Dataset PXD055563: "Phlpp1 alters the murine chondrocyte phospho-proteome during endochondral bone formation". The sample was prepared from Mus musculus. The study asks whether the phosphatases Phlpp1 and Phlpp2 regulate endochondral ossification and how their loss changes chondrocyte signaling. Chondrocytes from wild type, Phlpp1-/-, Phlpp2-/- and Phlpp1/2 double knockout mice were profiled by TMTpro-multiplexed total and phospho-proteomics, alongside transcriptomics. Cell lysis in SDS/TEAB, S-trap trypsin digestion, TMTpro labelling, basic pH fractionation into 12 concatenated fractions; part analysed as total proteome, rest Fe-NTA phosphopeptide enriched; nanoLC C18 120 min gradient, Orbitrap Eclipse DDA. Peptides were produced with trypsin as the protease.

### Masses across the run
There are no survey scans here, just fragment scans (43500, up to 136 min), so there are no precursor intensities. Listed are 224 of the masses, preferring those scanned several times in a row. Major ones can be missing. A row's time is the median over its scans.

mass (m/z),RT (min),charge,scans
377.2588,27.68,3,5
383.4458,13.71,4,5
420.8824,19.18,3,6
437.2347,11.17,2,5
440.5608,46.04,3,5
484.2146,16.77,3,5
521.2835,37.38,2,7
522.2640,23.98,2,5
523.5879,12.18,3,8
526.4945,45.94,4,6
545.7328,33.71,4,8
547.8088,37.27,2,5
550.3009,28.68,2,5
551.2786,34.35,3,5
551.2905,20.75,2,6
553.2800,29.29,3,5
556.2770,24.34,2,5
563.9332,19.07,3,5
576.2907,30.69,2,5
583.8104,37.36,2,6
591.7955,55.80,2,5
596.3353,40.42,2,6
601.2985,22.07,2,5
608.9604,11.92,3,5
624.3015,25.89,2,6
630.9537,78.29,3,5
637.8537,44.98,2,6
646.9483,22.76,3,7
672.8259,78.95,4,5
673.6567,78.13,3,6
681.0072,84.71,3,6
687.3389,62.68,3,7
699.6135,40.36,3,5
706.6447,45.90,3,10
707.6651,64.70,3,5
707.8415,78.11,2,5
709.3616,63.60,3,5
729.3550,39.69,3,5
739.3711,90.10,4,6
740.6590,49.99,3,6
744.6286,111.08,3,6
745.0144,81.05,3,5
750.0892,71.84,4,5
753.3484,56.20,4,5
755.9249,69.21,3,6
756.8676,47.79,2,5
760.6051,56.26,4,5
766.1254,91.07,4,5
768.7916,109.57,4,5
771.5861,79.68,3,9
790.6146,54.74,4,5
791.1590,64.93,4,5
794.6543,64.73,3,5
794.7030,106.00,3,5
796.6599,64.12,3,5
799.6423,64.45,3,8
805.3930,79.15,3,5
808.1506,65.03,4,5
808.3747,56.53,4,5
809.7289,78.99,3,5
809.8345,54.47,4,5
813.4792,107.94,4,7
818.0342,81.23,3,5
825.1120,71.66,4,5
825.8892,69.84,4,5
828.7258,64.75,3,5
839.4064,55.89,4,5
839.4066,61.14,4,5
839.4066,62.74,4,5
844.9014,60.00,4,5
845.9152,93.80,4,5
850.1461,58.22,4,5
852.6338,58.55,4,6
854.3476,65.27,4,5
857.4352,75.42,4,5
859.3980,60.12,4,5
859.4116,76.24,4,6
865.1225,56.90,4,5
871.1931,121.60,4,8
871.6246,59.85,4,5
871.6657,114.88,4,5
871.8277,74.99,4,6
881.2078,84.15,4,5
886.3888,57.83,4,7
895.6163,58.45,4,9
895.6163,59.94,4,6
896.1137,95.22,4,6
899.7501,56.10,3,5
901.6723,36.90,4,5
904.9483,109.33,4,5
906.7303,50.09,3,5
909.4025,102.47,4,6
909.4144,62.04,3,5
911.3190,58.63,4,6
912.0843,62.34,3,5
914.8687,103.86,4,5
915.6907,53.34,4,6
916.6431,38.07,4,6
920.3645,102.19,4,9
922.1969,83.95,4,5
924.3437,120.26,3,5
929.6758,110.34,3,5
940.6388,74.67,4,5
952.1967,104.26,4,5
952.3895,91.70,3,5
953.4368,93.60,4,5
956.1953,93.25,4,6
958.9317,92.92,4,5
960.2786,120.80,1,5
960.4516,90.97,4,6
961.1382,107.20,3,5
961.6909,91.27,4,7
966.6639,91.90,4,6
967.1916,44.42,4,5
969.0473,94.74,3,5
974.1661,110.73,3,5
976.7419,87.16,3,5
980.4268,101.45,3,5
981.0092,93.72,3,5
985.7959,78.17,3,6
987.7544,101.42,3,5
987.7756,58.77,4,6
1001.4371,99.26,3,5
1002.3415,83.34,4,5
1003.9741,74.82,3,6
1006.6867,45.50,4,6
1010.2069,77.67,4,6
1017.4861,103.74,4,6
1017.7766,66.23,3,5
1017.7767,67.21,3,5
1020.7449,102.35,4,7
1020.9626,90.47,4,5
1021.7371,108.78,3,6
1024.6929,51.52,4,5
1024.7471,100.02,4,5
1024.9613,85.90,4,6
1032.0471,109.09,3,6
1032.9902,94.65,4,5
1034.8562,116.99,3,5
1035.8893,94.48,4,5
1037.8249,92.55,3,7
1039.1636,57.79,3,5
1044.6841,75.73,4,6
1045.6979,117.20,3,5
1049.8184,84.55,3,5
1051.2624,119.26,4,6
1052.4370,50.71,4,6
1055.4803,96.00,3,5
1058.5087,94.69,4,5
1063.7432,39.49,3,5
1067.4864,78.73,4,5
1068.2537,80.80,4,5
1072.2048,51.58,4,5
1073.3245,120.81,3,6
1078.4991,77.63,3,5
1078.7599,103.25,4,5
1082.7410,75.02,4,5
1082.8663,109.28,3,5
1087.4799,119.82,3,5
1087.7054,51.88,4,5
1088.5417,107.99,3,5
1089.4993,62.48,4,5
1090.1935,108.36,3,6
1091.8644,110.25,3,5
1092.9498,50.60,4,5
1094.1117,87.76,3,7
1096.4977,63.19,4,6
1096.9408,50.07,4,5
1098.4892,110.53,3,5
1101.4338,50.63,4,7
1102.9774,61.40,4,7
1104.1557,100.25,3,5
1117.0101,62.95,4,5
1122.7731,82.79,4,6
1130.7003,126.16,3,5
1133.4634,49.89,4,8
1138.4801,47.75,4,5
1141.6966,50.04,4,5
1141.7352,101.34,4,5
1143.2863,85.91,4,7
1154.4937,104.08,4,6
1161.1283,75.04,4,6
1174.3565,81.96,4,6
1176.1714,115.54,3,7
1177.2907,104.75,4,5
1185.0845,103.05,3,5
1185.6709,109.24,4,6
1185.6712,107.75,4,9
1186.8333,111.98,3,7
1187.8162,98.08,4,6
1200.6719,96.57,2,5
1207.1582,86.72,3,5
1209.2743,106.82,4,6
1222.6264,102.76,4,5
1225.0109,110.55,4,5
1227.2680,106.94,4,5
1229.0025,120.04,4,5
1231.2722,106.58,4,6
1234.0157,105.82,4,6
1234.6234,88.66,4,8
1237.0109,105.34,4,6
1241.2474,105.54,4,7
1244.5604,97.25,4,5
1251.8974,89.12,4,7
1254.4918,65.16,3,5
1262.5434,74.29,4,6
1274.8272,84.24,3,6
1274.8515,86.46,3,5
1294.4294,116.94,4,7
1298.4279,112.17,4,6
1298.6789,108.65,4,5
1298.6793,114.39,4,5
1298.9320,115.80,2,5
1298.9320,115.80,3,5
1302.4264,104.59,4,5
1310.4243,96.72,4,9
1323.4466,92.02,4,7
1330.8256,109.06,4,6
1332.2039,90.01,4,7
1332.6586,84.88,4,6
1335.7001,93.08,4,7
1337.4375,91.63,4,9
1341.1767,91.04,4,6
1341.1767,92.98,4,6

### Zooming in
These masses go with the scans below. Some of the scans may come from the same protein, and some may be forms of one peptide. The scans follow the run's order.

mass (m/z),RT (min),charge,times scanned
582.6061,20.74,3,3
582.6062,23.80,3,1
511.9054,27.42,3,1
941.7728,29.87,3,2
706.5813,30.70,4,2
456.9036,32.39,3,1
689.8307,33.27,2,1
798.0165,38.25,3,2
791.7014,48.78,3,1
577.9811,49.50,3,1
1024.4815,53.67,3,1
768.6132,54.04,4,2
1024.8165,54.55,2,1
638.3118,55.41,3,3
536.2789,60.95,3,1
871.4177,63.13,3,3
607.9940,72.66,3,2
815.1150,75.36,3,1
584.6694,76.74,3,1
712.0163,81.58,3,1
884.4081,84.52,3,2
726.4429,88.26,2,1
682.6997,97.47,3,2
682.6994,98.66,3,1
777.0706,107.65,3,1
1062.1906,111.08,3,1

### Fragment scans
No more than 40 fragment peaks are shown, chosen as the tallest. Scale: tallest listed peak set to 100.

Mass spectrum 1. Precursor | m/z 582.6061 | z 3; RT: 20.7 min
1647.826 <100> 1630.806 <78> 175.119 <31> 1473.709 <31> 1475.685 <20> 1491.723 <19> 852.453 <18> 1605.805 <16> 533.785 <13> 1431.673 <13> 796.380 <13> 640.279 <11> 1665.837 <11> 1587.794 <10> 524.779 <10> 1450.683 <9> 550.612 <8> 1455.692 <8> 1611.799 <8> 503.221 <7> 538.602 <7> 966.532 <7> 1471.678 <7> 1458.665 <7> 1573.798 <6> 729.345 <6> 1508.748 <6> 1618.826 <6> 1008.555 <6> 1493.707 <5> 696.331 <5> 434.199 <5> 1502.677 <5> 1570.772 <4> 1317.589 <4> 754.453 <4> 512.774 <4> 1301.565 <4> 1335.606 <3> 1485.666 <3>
Likeliest peptide: [+304.2071]-REFDRHS[+79.9663]GSDR [high]; alternatively [+304.2071]-REFDRHSGS[+79.9663]DR [very low]
The doubt is over which residue is modified.
From: SERPINE1 mRNA-binding protein 1 (Serbp1, Q9CY58)
Assignments, taking the likeliest candidate: y1 = 175.119; b10-H3PO4 = 1473.709; b4 = 852.453; y7-H3PO4 = 796.380; y6-H3PO4 = 640.279; y5-H3PO4 = 503.221; b5 = 1008.555; y4 = 434.199

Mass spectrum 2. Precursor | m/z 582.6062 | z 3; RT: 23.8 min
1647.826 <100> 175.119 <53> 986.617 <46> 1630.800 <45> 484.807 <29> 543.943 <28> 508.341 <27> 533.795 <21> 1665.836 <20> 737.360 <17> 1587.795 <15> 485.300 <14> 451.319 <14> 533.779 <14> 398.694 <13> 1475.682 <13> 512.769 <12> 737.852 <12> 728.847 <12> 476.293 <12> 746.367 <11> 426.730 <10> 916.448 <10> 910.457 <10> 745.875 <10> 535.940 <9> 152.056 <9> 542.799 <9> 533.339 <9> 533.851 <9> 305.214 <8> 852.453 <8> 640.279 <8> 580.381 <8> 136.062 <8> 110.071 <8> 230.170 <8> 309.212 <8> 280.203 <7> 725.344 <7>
Likeliest peptide: [+304.2071]-REFDRHSGS[+79.9663]DR [low]; alternatively [+304.2071]-REFDRHS[+79.9663]GSDR [low]
The doubt is over which residue is modified.
From: SERPINE1 mRNA-binding protein 1 (Serbp1, Q9CY58)
Assignments, taking the likeliest candidate: y1 = 175.119; b10-H3PO4++ = 737.360; y7-H3PO4++ = 398.694; b9++ = 728.847; b4++ = 426.730; tag ion = 305.214; b4 = 852.453; y6-H3PO4 = 640.279; imm H = 110.071

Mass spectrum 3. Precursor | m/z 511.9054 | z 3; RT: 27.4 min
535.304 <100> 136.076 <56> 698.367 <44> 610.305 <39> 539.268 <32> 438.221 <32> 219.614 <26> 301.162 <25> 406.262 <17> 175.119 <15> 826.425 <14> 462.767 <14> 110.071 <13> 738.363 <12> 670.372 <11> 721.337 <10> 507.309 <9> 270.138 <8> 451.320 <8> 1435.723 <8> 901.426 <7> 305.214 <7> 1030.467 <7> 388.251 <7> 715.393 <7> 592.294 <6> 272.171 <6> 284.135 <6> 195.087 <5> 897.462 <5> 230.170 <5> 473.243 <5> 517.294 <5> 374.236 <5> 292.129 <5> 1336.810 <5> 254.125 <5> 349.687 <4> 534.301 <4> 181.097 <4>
Likeliest peptide: [+304.2071]-TEYQATHGS[+79.9663]R [very high]
From: Band 4.1-like protein 4B (Epb41l4b, Q9JMC8)
Assignments: b2 = 535.304; imm Y = 136.076; b3 = 698.367; y6-H3PO4 = 610.305; y5-H3PO4 = 539.268; y4-H3PO4 = 438.221; y4-H3PO4++ = 219.614; y3-H3PO4 = 301.162; b1 = 406.262; y1 = 175.119; b4 = 826.425; imm H = 110.071; y7-H3PO4 = 738.363; a3 = 670.372; a2 = 507.309; y5-H3PO4++ = 270.138; y8-H3PO4 = 901.426; tag ion = 305.214; y9-H3PO4 = 1030.467; internal HG = 195.087; b5 = 897.462; b2-H2O = 517.294; internal YQ = 292.129

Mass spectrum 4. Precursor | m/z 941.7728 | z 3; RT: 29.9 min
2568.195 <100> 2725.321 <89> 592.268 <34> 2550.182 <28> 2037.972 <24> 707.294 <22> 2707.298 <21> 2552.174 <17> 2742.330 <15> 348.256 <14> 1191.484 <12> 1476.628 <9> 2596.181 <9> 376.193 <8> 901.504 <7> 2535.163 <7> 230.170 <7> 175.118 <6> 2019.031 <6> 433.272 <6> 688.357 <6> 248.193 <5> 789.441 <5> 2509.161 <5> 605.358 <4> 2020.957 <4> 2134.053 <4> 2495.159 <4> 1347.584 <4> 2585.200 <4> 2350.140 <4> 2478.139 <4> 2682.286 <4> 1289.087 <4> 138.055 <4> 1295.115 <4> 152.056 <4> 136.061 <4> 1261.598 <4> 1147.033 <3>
Likeliest peptide: [+304.2071]-QAS[+79.9663]DK[+304.2071]EERPSQGDDSENSR [very high]
From: Afadin (Afdn, Q9QZQ1)
Assignments: y5 = 592.268; y15 = 2037.972; y6 = 707.294; y11 = 1191.484; y13 = 1476.628; y3 = 376.193; y1 = 175.118; b13-H3PO4 = 2019.031; b1 = 433.272; b4-H3PO4 = 688.357; y15-NH3 = 2020.957; b14-H3PO4 = 2134.053; y12 = 1347.584; b16-H3PO4 = 2350.140; y18-H3PO4++ = 1147.033

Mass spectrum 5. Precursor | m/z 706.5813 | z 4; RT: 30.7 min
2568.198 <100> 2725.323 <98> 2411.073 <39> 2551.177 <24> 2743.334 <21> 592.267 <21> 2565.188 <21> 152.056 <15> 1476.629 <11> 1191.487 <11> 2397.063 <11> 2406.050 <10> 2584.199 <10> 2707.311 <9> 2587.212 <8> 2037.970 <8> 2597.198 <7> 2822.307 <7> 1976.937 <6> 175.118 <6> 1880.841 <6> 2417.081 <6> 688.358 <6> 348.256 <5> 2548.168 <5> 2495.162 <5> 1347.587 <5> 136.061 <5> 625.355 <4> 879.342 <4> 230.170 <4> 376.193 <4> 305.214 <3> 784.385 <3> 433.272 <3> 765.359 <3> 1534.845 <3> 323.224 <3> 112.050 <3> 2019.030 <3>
The same neutral mass as scan 4, in a different charge state. Recurring here: scan 4's b1, y1, y3, y5, y11, y12, y13 and y15.
Likeliest peptide: [+304.2071]-QAS[+79.9663]DK[+304.2071]EERPSQGDDSENSR [very high]
From: Afadin (Afdn, Q9QZQ1)
Assignments: y5 = 592.267; y13 = 1476.629; y11 = 1191.487; y15 = 2037.970; y1 = 175.118; b4-H3PO4 = 688.358; y12 = 1347.587; b6-H3PO4++ = 625.355; y8 = 879.342; y3 = 376.193; tag ion = 305.214; b1 = 433.272; b8-H3PO4 = 1534.845; b13-H3PO4 = 2019.030

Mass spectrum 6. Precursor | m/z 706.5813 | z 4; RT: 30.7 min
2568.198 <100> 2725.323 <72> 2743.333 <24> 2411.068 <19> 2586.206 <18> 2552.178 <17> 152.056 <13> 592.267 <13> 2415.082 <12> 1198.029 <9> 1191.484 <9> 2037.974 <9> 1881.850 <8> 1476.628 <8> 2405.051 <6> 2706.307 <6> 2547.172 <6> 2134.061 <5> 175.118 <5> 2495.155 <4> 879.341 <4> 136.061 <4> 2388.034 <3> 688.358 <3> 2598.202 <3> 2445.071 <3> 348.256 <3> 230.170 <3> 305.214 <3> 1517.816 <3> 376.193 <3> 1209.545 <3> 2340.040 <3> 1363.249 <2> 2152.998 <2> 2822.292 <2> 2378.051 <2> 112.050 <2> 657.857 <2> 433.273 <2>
The same precursor as scan 5 and at about the same time. Shared peaks include that scan's b1, y1, y3, y5, y8, y11, y13 and y15.
Likeliest peptide: [+304.2071]-QAS[+79.9663]DK[+304.2071]EERPSQGDDSENSR [very high]
From: Afadin (Afdn, Q9QZQ1)
Assignments: y5 = 592.267; y11 = 1191.484; y15 = 2037.974; y13 = 1476.628; b14-H3PO4 = 2134.061; y1 = 175.118; y8 = 879.341; b4-H3PO4 = 688.358; tag ion = 305.214; y3 = 376.193; y16 = 2152.998; b1 = 433.273

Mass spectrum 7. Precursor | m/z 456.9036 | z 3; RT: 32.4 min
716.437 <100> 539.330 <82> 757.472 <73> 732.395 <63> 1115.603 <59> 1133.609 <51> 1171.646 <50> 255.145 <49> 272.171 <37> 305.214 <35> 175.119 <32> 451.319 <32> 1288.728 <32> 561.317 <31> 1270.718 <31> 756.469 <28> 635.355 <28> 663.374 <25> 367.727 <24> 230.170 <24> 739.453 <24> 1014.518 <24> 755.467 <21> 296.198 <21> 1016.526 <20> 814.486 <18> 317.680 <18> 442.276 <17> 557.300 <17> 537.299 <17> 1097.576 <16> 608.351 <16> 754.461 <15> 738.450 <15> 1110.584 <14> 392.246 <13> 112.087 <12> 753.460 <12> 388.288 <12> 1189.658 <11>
Likeliest peptide: [+304.2071]-SRDS[+79.9663]PAVPR [very high]
From: Bromodomain adjacent to zinc finger domain protein 2A (Baz2a, Q91YE5)
Assignments: y5 = 539.330; b4-H3PO4 = 732.395; y2-NH3 = 255.145; y2 = 272.171; tag ion = 305.214; y1 = 175.119; b3 = 663.374; y4 = 442.276; y6-H3PO4 = 608.351; b1 = 392.246; imm R-NH3 = 112.087

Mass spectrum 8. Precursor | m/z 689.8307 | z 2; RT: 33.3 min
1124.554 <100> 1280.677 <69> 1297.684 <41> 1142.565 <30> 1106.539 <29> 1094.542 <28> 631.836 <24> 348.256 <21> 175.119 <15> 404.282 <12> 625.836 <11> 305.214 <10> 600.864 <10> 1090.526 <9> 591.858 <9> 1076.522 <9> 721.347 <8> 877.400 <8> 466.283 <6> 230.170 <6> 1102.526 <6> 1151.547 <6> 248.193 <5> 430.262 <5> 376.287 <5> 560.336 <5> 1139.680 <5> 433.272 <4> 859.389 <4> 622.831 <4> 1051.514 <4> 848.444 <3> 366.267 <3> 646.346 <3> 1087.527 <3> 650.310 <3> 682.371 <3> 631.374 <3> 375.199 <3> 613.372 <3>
Likeliest peptide: [+304.2071]-VSS[+79.9663]ASSTAER [moderate]; alternatively [+304.2071]-VS[+79.9663]SASSTAER [very low]
The doubt is over which residue is modified.
From: Afadin (Afdn, Q9QZQ1)
Assignments, taking the likeliest candidate: y1 = 175.119; b1 = 404.282; tag ion = 305.214; y7 = 721.347; y9-H3PO4 = 877.400; a1 = 376.287; b3-H3PO4 = 560.336; y6 = 650.310; b4-H3PO4 = 631.374; y3 = 375.199

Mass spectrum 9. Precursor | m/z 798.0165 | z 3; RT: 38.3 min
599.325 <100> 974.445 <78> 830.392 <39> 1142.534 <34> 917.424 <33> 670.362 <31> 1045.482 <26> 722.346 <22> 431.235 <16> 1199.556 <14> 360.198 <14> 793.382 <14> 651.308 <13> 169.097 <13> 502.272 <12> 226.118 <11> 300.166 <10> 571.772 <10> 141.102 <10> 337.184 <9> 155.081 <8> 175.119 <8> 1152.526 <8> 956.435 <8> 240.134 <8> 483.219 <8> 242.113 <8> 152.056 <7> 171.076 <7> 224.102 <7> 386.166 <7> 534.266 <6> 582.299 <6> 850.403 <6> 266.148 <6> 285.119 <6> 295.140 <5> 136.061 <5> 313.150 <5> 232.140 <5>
Likeliest peptide: not identified

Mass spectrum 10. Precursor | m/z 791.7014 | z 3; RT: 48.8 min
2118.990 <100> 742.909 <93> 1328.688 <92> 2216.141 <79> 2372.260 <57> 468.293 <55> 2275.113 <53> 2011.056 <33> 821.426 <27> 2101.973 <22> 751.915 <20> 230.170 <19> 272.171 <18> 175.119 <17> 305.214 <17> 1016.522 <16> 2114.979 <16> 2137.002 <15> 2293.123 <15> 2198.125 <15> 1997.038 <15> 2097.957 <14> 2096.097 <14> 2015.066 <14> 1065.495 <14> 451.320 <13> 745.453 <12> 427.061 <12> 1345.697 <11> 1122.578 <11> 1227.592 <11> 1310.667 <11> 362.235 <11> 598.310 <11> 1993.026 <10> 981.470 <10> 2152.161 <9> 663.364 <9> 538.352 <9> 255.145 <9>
Likeliest peptide: [+304.2071]-AASEQAAANSNSRDS[+79.9663]WAPR [low]; alternatively [+304.2071]-AASEQAAANSNS[+79.9663]RDSWAPR [very low]; alternatively [+304.2071]-AASEQAAANS[+79.9663]NSRDSWAPR [very low]
The doubt is over which residue is modified.
From: Lipase maturation factor 2 (Lmf2, Q8C3X8), if the peptide is right
Assignments, taking the likeliest candidate: y2 = 272.171; y1 = 175.119; tag ion = 305.214; y5-H3PO4 = 598.310; b4 = 663.364; y2-NH3 = 255.145

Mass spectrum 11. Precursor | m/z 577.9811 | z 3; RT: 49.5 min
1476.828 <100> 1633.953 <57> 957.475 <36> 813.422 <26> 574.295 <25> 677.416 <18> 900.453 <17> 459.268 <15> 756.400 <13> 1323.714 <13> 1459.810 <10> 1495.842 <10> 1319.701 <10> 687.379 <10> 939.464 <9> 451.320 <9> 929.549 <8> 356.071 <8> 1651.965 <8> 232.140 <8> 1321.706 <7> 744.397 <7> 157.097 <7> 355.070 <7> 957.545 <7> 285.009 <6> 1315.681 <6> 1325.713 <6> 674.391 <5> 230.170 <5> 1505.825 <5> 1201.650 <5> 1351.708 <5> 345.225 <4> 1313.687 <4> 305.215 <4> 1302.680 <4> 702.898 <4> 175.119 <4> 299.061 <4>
Likeliest peptide: [+304.2071]-SGSRS[+79.9663]PVPEK[+304.2071] [very low]; alternatively [+304.2071]-S[+79.9663]GSRSPVPEK[+304.2071] [very low]; alternatively [+304.2071]-SGS[+79.9663]RSPVPEK[+304.2071] [very low]
The doubt is over which residue is modified.
From: Serine/arginine-rich splicing factor 5 (Srsf5, O35326), if the peptide is right
Assignments, taking the likeliest candidate: y3 = 677.416; y1 = 451.320; b7-H3PO4 = 957.545; b4-H2O = 674.391; tag ion = 305.215

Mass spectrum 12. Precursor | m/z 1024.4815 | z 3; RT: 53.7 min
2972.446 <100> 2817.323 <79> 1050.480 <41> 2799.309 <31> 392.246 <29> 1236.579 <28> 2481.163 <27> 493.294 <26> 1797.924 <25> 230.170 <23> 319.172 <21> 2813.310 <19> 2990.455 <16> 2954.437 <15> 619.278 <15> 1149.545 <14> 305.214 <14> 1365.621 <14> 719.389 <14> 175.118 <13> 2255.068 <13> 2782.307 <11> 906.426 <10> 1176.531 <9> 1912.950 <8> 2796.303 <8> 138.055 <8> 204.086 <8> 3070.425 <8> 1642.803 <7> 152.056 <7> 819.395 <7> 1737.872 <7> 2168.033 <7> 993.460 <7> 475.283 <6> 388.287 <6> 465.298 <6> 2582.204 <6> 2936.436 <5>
Likeliest peptide: [+304.2071]-STPES[+79.9663]GESDK[+304.2071]ESVGSSSLGNEGSR [moderate]; alternatively [+304.2071]-STPESGES[+79.9663]DK[+304.2071]ESVGSSSLGNEGSR [very low]
The doubt is over which residue is modified.
From: OTU domain-containing protein 7B (Otud7b, B2RUR8)
Assignments, taking the likeliest candidate: y11 = 1050.480; b1 = 392.246; y13 = 1236.579; y22-H3PO4 = 2481.163; b2 = 493.294; y15 = 1797.924; y3 = 319.172; y6 = 619.278; y12 = 1149.545; tag ion = 305.214; y14 = 1365.621; b4 = 719.389; y1 = 175.118; y20-H3PO4 = 2255.068; y9 = 906.426; b9-H3PO4 = 1176.531; y16 = 1912.950; y8 = 819.395; b11-H3PO4 = 1737.872; y19-H2O = 2168.033; y10 = 993.460; b2-H2O = 475.283; a2 = 465.298; y23-H3PO4 = 2582.204

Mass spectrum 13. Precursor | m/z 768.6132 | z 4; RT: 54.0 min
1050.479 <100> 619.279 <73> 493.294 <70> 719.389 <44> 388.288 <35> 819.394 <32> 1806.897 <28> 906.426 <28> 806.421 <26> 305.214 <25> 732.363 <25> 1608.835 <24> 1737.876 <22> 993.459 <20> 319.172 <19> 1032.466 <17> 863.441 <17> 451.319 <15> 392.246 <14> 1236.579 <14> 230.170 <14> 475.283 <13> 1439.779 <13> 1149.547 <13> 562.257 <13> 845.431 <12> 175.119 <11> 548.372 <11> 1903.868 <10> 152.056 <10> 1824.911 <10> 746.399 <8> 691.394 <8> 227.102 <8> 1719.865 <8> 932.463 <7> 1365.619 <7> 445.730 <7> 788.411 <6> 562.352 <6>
Likeliest peptide: [+304.2071]-STPESGES[+79.9663]DK[+304.2071]ESVGSSSLGNEGSR [very high]
From: OTU domain-containing protein 7B (Otud7b, B2RUR8)
Assignments: y11 = 1050.479; y6 = 619.279; b2 = 493.294; b4 = 719.389; y8 = 819.394; y9 = 906.426; b5 = 806.421; tag ion = 305.214; y7 = 732.363; b10-H3PO4 = 1608.835; b11-H3PO4 = 1737.876; y10 = 993.459; y3 = 319.172; y11-H2O = 1032.466; b6 = 863.441; b1 = 392.246; y13 = 1236.579; b2-H2O = 475.283; y12 = 1149.547; y5 = 562.257; b6-H2O = 845.431; y1 = 175.119; b12-H3PO4 = 1824.911; a4 = 691.394; internal PE = 227.102; y14 = 1365.619; b5-H2O = 788.411; a3 = 562.352

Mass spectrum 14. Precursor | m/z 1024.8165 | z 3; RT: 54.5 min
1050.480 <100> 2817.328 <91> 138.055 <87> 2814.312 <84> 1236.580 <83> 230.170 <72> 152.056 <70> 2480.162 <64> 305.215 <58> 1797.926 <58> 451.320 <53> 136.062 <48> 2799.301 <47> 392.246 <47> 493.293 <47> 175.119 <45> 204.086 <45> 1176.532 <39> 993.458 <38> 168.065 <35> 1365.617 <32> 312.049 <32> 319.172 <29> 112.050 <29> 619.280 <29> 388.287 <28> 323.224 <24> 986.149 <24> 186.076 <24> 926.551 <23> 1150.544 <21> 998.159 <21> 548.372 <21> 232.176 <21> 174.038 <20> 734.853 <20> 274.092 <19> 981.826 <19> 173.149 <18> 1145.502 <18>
Likeliest peptide: [+304.2071]-STPES[+79.9663]GESDK[+304.2071]ESVGSSSLGNEGSR with an M+1 precursor [high]
From: OTU domain-containing protein 7B (Otud7b, B2RUR8)
Assignments: y11 = 1050.480; y13 = 1236.580; tag ion = 305.215; y15 = 1797.926; b1 = 392.246; b2 = 493.293; y1 = 175.119; b9-H3PO4 = 1176.532; y10 = 993.458; y14 = 1365.617; y3 = 319.172; y6 = 619.280

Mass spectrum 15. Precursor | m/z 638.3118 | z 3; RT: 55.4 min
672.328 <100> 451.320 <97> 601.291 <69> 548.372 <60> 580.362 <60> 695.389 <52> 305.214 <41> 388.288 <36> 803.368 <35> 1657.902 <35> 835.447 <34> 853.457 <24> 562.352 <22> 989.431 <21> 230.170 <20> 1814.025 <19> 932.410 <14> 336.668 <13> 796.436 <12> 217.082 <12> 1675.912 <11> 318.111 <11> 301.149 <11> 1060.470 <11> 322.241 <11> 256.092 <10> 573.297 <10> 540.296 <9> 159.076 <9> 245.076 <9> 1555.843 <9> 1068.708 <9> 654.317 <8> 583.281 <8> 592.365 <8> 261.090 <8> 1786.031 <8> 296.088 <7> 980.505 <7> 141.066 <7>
Likeliest peptide: [+42.0106]-MSGS[+79.9663]K[+304.2071]AESEEK[+304.2071] [high]
From: WD repeat-containing protein 76 (Wdr76, A6PWY4)
Assignments: y1 = 451.320; y2 = 580.362; tag ion = 305.214; y2-H2O = 562.352; y4 = 796.436; b3 = 318.111; b2 = 261.090

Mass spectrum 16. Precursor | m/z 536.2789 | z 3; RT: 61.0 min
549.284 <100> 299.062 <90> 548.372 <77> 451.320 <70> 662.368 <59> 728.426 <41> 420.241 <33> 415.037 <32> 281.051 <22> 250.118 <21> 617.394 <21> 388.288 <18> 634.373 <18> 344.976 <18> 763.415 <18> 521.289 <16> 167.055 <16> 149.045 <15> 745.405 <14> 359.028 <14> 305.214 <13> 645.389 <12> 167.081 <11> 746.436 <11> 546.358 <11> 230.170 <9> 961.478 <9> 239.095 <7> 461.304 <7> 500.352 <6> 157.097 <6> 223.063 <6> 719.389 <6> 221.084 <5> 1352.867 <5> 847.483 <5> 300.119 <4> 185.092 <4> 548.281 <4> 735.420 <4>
Likeliest peptide: [+304.2071]-DELTES[+79.9663]PK[+304.2071] [very high]
From: SERPINE1 mRNA-binding protein 1 (Serbp1, Q9CY58)
Assignments: b2 = 549.284; y2 = 548.372; y1 = 451.320; b3 = 662.368; b1 = 420.241; y3-H3PO4 = 617.394; a3 = 634.373; b4 = 763.415; a2 = 521.289; b4-H2O = 745.405; tag ion = 305.214; y4-H3PO4 = 746.436; b6-H3PO4 = 961.478; y5-H3PO4 = 847.483; a4 = 735.420

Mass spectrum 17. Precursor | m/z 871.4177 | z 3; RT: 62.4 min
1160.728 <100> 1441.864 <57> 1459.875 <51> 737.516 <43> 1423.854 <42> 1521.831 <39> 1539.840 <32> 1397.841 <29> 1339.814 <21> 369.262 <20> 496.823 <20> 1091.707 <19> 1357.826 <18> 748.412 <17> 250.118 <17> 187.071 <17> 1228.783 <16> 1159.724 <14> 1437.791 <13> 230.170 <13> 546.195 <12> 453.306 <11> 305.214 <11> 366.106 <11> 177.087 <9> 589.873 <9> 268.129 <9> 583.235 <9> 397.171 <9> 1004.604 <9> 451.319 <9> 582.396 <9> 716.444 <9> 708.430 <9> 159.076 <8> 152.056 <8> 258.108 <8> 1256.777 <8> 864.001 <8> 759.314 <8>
Likeliest peptide: [+304.2071]-K[+304.2071]PASVS[+79.9663]PTTPTS[+79.9663]PTEGEAS [low]; alternatively [+304.2071]-K[+304.2071]PASVSPTT[+79.9663]PTS[+79.9663]PTEGEAS [very low]; alternatively [+304.2071]-K[+304.2071]PASVS[+79.9663]PTTPTSPT[+79.9663]EGEAS [very low]; alternatively [+304.2071]-K[+304.2071]PASVSPT[+79.9663]TPTS[+79.9663]PTEGEAS [very low]
The doubt is over which residue is modified.
From: Cytoplasmic dynein 1 light intermediate chain 1 (Dync1li1, Q8R1Q8), if the peptide is right
Assignments, taking the likeliest candidate: b6-H3PO4 = 1160.728; b9-H3PO4 = 1459.875; b1 = 737.516; b9-H2O = 1539.840; b1++ = 369.262; b4++ = 496.823; b5 = 1091.707; internal EG = 187.071; b3++ = 453.306; tag ion = 305.214; internal S[+79.9663]PT = 366.106; y2 = 177.087; y2-H2O = 159.076; internal GEA = 258.108; y8-H3PO4 = 759.314

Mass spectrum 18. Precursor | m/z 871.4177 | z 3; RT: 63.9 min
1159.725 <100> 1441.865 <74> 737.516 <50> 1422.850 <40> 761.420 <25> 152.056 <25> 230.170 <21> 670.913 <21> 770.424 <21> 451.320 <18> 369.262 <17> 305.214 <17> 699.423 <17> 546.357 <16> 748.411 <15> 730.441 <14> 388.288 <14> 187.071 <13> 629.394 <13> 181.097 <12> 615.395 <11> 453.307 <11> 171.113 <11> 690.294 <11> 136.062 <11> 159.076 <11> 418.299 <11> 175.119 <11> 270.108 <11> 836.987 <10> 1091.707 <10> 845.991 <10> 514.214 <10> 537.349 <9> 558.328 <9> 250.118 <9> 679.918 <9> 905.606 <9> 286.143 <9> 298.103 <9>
Likeliest peptide: [+304.2071]-K[+304.2071]PASVS[+79.9663]PTTPTS[+79.9663]PTEGEAS [low]; alternatively [+304.2071]-K[+304.2071]PASVS[+79.9663]PTT[+79.9663]PTSPTEGEAS [very low]; alternatively [+304.2071]-K[+304.2071]PASVS[+79.9663]PTTPT[+79.9663]SPTEGEAS [very low]
The doubt is over which residue is modified.
From: Cytoplasmic dynein 1 light intermediate chain 1 (Dync1li1, Q8R1Q8)
Assignments, taking the likeliest candidate: b1 = 737.516; b9-H2O++ = 770.424; b1++ = 369.262; tag ion = 305.214; b5++ = 546.357; b9-H3PO4++ = 730.441; b7-H3PO4++ = 629.394; b3++ = 453.307; y7 = 690.294; y2-H2O = 159.076; b5 = 1091.707; internal PTEGE = 514.214; b5-H2O++ = 537.349; b8-H3PO4++ = 679.918; b3 = 905.606

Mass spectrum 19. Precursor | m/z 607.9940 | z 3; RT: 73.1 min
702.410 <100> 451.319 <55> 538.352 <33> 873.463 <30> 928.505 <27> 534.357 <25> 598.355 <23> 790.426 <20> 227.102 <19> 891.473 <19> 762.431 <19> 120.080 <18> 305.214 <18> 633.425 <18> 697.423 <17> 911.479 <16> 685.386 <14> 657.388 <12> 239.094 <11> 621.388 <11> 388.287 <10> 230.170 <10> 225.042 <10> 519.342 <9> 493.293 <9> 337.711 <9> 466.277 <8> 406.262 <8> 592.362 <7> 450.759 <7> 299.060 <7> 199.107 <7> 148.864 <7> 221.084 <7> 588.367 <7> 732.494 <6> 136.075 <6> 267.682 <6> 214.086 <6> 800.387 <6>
Likeliest peptide: [+304.2071]-TIS[+79.9663]NPEVVM[+15.9949]K[+304.2071] [very high]
From: Afadin (Afdn, Q9QZQ1)
Assignments: b4-H3PO4 = 702.410; y1 = 451.319; b6-H3PO4 = 928.505; y2-CH4SO = 534.357; y2 = 598.355; tag ion = 305.214; y3-CH4SO = 633.425; y3 = 697.423; b2 = 519.342; b1 = 406.262; b3-H3PO4 = 588.367; y4-CH4SO = 732.494; b4 = 800.387

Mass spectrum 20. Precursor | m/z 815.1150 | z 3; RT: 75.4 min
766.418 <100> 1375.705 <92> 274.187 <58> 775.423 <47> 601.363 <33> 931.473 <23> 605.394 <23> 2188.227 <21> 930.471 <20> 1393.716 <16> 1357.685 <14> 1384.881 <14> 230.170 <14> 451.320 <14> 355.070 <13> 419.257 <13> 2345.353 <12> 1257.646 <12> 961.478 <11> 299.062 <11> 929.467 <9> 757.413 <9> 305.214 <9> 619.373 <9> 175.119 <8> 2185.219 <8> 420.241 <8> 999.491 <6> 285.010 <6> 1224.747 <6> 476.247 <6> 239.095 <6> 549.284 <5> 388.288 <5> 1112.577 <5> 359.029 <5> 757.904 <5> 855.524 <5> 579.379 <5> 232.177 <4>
Compared with scan 16, the neutral mass is about 836.51 Da heavier. Recurring here: that scan's b1, b2 and y1. Moved by the same mass: that scan's y2 to 1384.881 (y6 here).
Likeliest peptide: [+304.2071]-DELTES[+79.9663]PK[+304.2071]YIQK[+304.2071] [low]; alternatively [+304.2071]-DELT[+79.9663]ESPK[+304.2071]YIQK[+304.2071] [very low]
The doubt is over which residue is modified.
From: SERPINE1 mRNA-binding protein 1 (Serbp1, Q9CY58)
Assignments, taking the likeliest candidate: y6 = 1384.881; y1 = 451.320; b6-H3PO4 = 961.478; tag ion = 305.214; b1 = 420.241; b2 = 549.284; y4 = 855.524; y2 = 579.379

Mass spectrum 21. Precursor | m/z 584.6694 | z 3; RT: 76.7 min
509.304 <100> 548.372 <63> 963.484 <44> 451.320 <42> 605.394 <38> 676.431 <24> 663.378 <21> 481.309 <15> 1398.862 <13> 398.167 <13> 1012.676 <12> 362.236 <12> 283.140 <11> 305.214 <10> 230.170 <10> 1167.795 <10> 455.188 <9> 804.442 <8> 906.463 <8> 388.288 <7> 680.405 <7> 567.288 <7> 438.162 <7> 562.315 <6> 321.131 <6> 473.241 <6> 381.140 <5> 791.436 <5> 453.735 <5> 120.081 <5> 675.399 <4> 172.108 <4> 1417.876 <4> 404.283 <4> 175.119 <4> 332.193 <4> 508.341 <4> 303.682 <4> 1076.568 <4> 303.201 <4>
Likeliest peptide: [+304.2071]-GFPGQDGLAGPK[+304.2071] [very high]
From: Collagen alpha-1(II) chain (Col2a1, P28481)
Assignments: b2 = 509.304; y2 = 548.372; b7 = 963.484; y1 = 451.320; y3 = 605.394; y4 = 676.431; b4 = 663.378; a2 = 481.309; internal PGQD = 398.167; b1 = 362.236; internal PGQ = 283.140; tag ion = 305.214; internal PGQDG = 455.188; b6 = 906.463; b5 = 791.436; imm F = 120.081; b8 = 1076.568; y3++ = 303.201

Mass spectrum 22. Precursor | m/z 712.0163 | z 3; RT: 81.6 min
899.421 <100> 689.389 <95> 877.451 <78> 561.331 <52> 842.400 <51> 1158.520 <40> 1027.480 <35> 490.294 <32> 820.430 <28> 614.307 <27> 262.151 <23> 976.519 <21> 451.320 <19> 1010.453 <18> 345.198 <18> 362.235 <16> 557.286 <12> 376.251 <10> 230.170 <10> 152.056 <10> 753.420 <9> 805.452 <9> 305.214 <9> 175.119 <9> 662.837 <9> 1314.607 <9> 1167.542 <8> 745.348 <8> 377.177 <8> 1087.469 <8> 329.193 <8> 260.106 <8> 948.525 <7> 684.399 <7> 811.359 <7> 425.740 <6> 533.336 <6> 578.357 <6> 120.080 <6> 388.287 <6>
Likeliest peptide: [+304.2071]-AGGAQMGVMQGPMGPMGPR [very high]
From: Collagen alpha-1(II) chain (Col2a1, P28481)
Assignments: y9 = 899.421; b5 = 689.389; b7 = 877.451; b4 = 561.331; y8 = 842.400; y11 = 1158.520; y10 = 1027.480; b3 = 490.294; b6 = 820.430; y6 = 614.307; b8 = 976.519; y10-NH3 = 1010.453; y5 = 557.286; b1 = 376.251; tag ion = 305.214; y1 = 175.119; y13 = 1314.607; y7 = 745.348; y3 = 329.193; internal QM = 260.106; a8 = 948.525; a4 = 533.336

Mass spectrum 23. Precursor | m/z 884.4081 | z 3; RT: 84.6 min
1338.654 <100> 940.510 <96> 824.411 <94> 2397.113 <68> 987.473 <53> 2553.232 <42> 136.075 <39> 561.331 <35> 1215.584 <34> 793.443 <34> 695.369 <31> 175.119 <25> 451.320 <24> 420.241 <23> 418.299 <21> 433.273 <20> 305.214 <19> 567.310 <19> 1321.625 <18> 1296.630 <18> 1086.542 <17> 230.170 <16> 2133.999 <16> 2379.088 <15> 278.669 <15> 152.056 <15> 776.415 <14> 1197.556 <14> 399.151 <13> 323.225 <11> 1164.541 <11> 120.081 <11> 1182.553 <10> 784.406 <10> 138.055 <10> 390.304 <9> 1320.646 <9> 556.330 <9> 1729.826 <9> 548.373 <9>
Likeliest peptide: [+304.2071]-DFQEYVEPGEDFPAS[+79.9663]PQRR [very high]
From: Cytoplasmic dynein 1 light intermediate chain 1 (Dync1li1, Q8R1Q8)
Assignments: y12-H3PO4 = 1338.654; y8-H3PO4 = 940.510; b4 = 824.411; b5 = 987.473; imm Y = 136.075; b7 = 1215.584; y7-H3PO4 = 793.443; b3 = 695.369; y1 = 175.119; b1 = 420.241; tag ion = 305.214; b2 = 567.310; b6 = 1086.542; y18-H3PO4 = 2133.999; y4++ = 278.669; internal PGED = 399.151; imm F = 120.081; y4 = 556.330; y15-H3PO4 = 1729.826

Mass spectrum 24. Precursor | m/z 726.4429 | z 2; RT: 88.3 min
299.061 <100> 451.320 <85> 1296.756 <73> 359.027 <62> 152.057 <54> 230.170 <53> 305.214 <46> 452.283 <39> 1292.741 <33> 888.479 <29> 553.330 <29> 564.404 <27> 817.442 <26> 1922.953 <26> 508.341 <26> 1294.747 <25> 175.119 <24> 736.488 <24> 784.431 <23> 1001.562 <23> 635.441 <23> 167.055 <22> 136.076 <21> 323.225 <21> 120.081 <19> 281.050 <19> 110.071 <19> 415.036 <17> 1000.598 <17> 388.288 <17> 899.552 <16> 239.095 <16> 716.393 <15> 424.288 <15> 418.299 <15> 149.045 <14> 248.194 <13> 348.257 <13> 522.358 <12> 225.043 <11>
Likeliest peptide: [+304.2071]-FTYTALK[+304.2071] [very high]
From: Collagen alpha-1(II) chain (Col2a1, P28481)
Assignments: y1 = 451.320; tag ion = 305.214; b1 = 452.283; b5 = 888.479; b2 = 553.330; y2 = 564.404; b4 = 817.442; y4 = 736.488; b6 = 1001.562; y3 = 635.441; imm Y = 136.076; imm F = 120.081; y6 = 1000.598; y5 = 899.552; b3 = 716.393; a1 = 424.288

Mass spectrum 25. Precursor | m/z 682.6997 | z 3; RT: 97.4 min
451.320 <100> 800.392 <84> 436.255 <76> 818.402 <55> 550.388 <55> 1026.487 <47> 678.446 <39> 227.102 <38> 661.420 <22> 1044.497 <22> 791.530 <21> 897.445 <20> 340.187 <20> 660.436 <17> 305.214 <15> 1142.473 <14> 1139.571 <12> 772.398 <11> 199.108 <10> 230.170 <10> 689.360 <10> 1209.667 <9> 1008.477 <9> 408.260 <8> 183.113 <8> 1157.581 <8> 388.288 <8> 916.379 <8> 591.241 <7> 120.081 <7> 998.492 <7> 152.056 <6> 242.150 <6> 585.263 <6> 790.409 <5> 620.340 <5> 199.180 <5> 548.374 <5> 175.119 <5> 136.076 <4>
Likeliest peptide: [+304.2071]-MPSS[+79.9663]EPELIQVK[+304.2071] [high]
From: Amino acid transporter (Slc1a5, Q5U647)
Assignments: y1 = 451.320; b1 = 436.255; b5-H3PO4 = 818.402; y2 = 550.388; y3 = 678.446; internal EP = 227.102; y3-NH3 = 661.420; b7-H3PO4 = 1044.497; y4 = 791.530; internal PEL = 340.187; y3-H2O = 660.436; tag ion = 305.214; b7 = 1142.473; internal EP-CO = 199.108; b4-H3PO4 = 689.360; a1 = 408.260; b8-H3PO4 = 1157.581; b5 = 916.379; internal IQ = 242.150; b3 = 620.340

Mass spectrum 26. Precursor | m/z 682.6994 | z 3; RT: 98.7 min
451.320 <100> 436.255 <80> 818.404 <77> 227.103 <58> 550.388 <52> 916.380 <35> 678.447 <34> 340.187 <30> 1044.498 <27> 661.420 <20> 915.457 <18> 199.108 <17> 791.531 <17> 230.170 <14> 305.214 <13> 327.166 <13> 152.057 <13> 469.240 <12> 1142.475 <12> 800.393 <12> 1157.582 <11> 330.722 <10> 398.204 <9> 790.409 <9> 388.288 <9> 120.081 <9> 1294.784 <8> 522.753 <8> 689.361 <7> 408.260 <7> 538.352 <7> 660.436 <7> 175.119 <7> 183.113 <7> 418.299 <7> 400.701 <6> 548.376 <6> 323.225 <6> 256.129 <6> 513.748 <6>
Same precursor as scan 25. Shared peaks include that scan's b1, b5, b7, y1, y2, y3 and y4.
Likeliest peptide: [+304.2071]-MPSS[+79.9663]EPELIQVK[+304.2071] [low]; alternatively [+304.2071]-MPS[+79.9663]SEPELIQVK[+304.2071] [very low]
The doubt is over which residue is modified.
From: Amino acid transporter (Slc1a5, Q5U647)
Assignments, taking the likeliest candidate: y1 = 451.320; b1 = 436.255; b5-H3PO4 = 818.404; internal EP = 227.103; y2 = 550.388; b5 = 916.380; y3 = 678.447; internal PEL = 340.187; b7-H3PO4 = 1044.498; y3-NH3 = 661.420; b6-H3PO4 = 915.457; internal EP-CO = 199.108; y4 = 791.531; tag ion = 305.214; b7 = 1142.475; b8-H3PO4 = 1157.582; b4-H3PO4 = 689.361; a1 = 408.260; y3-H2O = 660.436

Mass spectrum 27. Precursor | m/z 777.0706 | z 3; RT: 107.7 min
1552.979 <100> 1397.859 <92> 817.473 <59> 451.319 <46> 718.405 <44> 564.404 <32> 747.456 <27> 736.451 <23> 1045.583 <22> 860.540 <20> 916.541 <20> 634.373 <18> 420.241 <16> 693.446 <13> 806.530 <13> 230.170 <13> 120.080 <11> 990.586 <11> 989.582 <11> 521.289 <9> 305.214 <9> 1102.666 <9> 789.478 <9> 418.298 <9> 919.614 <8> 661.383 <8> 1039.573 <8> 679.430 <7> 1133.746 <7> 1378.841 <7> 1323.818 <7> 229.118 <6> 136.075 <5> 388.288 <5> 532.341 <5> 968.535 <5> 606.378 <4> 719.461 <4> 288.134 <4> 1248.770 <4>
Likeliest peptide: [+304.2071]-LNEGVVEFAS[+79.9663]YGDLK[+304.2071] [very high]
From: Serine/arginine-rich splicing factor 5 (Srsf5, O35326)
Assignments: b5 = 817.473; y1 = 451.319; b4 = 718.405; y2 = 564.404; y4 = 736.451; b7 = 1045.583; b6 = 916.541; imm F = 120.080; tag ion = 305.214; a5 = 789.478; b1 = 418.298; b3 = 661.383; y7-H3PO4 = 1039.573; y3 = 679.430; internal VE = 229.118; imm Y = 136.075; b2 = 532.341; y6-H3PO4 = 968.535

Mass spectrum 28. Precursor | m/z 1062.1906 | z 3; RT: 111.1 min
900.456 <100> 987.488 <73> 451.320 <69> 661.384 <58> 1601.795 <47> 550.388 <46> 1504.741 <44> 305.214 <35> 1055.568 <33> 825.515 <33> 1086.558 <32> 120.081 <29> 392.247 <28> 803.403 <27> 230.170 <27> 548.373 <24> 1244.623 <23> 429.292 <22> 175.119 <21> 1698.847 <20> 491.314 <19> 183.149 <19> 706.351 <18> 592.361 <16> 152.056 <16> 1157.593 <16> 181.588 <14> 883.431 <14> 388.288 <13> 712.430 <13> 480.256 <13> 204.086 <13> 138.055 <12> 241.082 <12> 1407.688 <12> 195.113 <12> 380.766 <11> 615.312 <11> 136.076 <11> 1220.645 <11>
Likeliest peptide: [+304.2071]-SVTS[+79.9663]PISDFPAPPPYSAVSPPPEAFSR [high]; alternatively [+304.2071]-SVTSPIS[+79.9663]DFPAPPPYSAVSPPPEAFSR [very low]
The doubt is over which residue is modified.
From: Synaptopodin-2 (Synpo2, Q91YE8)
Assignments, taking the likeliest candidate: y8 = 900.456; y9 = 987.488; b4-H3PO4 = 661.384; y15 = 1601.795; y14 = 1504.741; tag ion = 305.214; y10 = 1086.558; imm F = 120.081; b1 = 392.247; y7 = 803.403; y12 = 1244.623; y1 = 175.119; y16 = 1698.847; b2 = 491.314; y6 = 706.351; b3 = 592.361; y11 = 1157.593; y8-NH3 = 883.431; y4 = 480.256; y13 = 1407.688; internal PP = 195.113; internal PPYSAV = 615.312; imm Y = 136.076; b9-H3PO4 = 1220.645

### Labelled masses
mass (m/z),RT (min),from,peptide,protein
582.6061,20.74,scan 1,[+304.2071]-REFDRHS[+79.9663]GSDR (site uncertain),Serbp1
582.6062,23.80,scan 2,[+304.2071]-REFDRHSGS[+79.9663]DR (site uncertain),Serbp1
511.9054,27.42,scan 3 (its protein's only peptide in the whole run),[+304.2071]-TEYQATHGS[+79.9663]R,Epb41l4b (rests on one peptide)
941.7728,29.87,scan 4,[+304.2071]-QAS[+79.9663]DK[+304.2071]EERPSQGDDSENSR,Afdn
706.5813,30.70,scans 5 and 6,[+304.2071]-QAS[+79.9663]DK[+304.2071]EERPSQGDDSENSR,Afdn
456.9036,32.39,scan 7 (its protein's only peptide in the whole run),[+304.2071]-SRDS[+79.9663]PAVPR,Baz2a (rests on one peptide)
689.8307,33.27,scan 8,[+304.2071]-VSS[+79.9663]ASSTAER (site uncertain),Afdn
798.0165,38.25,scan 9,unassigned,-
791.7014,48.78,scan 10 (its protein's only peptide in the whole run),[+304.2071]-AASEQAAANSNSRDS[+79.9663]WAPR (only a guess),"Lmf2, if the peptide is right (rests on one peptide)"
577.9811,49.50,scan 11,[+304.2071]-SGSRS[+79.9663]PVPEK[+304.2071] (only a guess),"Srsf5, if the peptide is right"
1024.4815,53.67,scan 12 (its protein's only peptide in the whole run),[+304.2071]-STPES[+79.9663]GESDK[+304.2071]ESVGSSSLGNEGSR (site uncertain),Otud7b (rests on one peptide)
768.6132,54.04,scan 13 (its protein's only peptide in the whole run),[+304.2071]-STPESGES[+79.9663]DK[+304.2071]ESVGSSSLGNEGSR,Otud7b (rests on one peptide)
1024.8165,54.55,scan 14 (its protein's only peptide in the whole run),[+304.2071]-STPES[+79.9663]GESDK[+304.2071]ESVGSSSLGNEGSR with an M+1 precursor,Otud7b (rests on one peptide)
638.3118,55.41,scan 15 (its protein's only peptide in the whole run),[+42.0106]-MSGS[+79.9663]K[+304.2071]AESEEK[+304.2071],Wdr76 (rests on one peptide)
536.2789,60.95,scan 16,[+304.2071]-DELTES[+79.9663]PK[+304.2071],Serbp1
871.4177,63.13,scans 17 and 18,[+304.2071]-K[+304.2071]PASVS[+79.9663]PTTPTS[+79.9663]PTEGEAS (site uncertain),Dync1li1
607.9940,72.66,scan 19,[+304.2071]-TIS[+79.9663]NPEVVM[+15.9949]K[+304.2071],Afdn
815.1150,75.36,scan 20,[+304.2071]-DELTES[+79.9663]PK[+304.2071]YIQK[+304.2071] (site uncertain),Serbp1
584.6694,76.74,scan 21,[+304.2071]-GFPGQDGLAGPK[+304.2071],Col2a1
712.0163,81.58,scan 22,[+304.2071]-AGGAQMGVMQGPMGPMGPR,Col2a1
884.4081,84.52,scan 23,[+304.2071]-DFQEYVEPGEDFPAS[+79.9663]PQRR,Dync1li1
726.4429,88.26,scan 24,[+304.2071]-FTYTALK[+304.2071],Col2a1
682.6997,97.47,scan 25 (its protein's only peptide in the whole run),[+304.2071]-MPSS[+79.9663]EPELIQVK[+304.2071],Slc1a5 (rests on one peptide)
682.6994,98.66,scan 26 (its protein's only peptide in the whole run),[+304.2071]-MPSS[+79.9663]EPELIQVK[+304.2071] (site uncertain),Slc1a5 (rests on one peptide)
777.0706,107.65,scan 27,[+304.2071]-LNEGVVEFAS[+79.9663]YGDLK[+304.2071],Srsf5
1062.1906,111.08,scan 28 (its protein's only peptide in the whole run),[+304.2071]-SVTS[+79.9663]PISDFPAPPPYSAVSPPPEAFSR (site uncertain),Synpo2 (rests on one peptide)

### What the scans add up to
- Scans 1, 2, 16 and 20: 3 peptides of SERPINE1 mRNA-binding protein 1 (Serbp1, Q9CY58). These scans cover residues 191-201 and 229-240 of its 407 residues.
- Scans 4, 5, 6, 8 and 19: 3 peptides of Afadin (Afdn, Q9QZQ1). These scans cover residues 179-197, 214-223 and 560-569 of its 1820 residues.
- Scans 18 and 23: 2 peptides of Cytoplasmic dynein 1 light intermediate chain 1 (Dync1li1, Q8R1Q8). These scans cover residues 193-211 and 505-523 of its 523 residues. Scan 17 may belong here too.
- Scans 21, 22 and 24: 3 peptides of Collagen alpha-1(II) chain (Col2a1, P28481). These scans cover residues 191-209, 516-527 and 1429-1435 of its 1487 residues.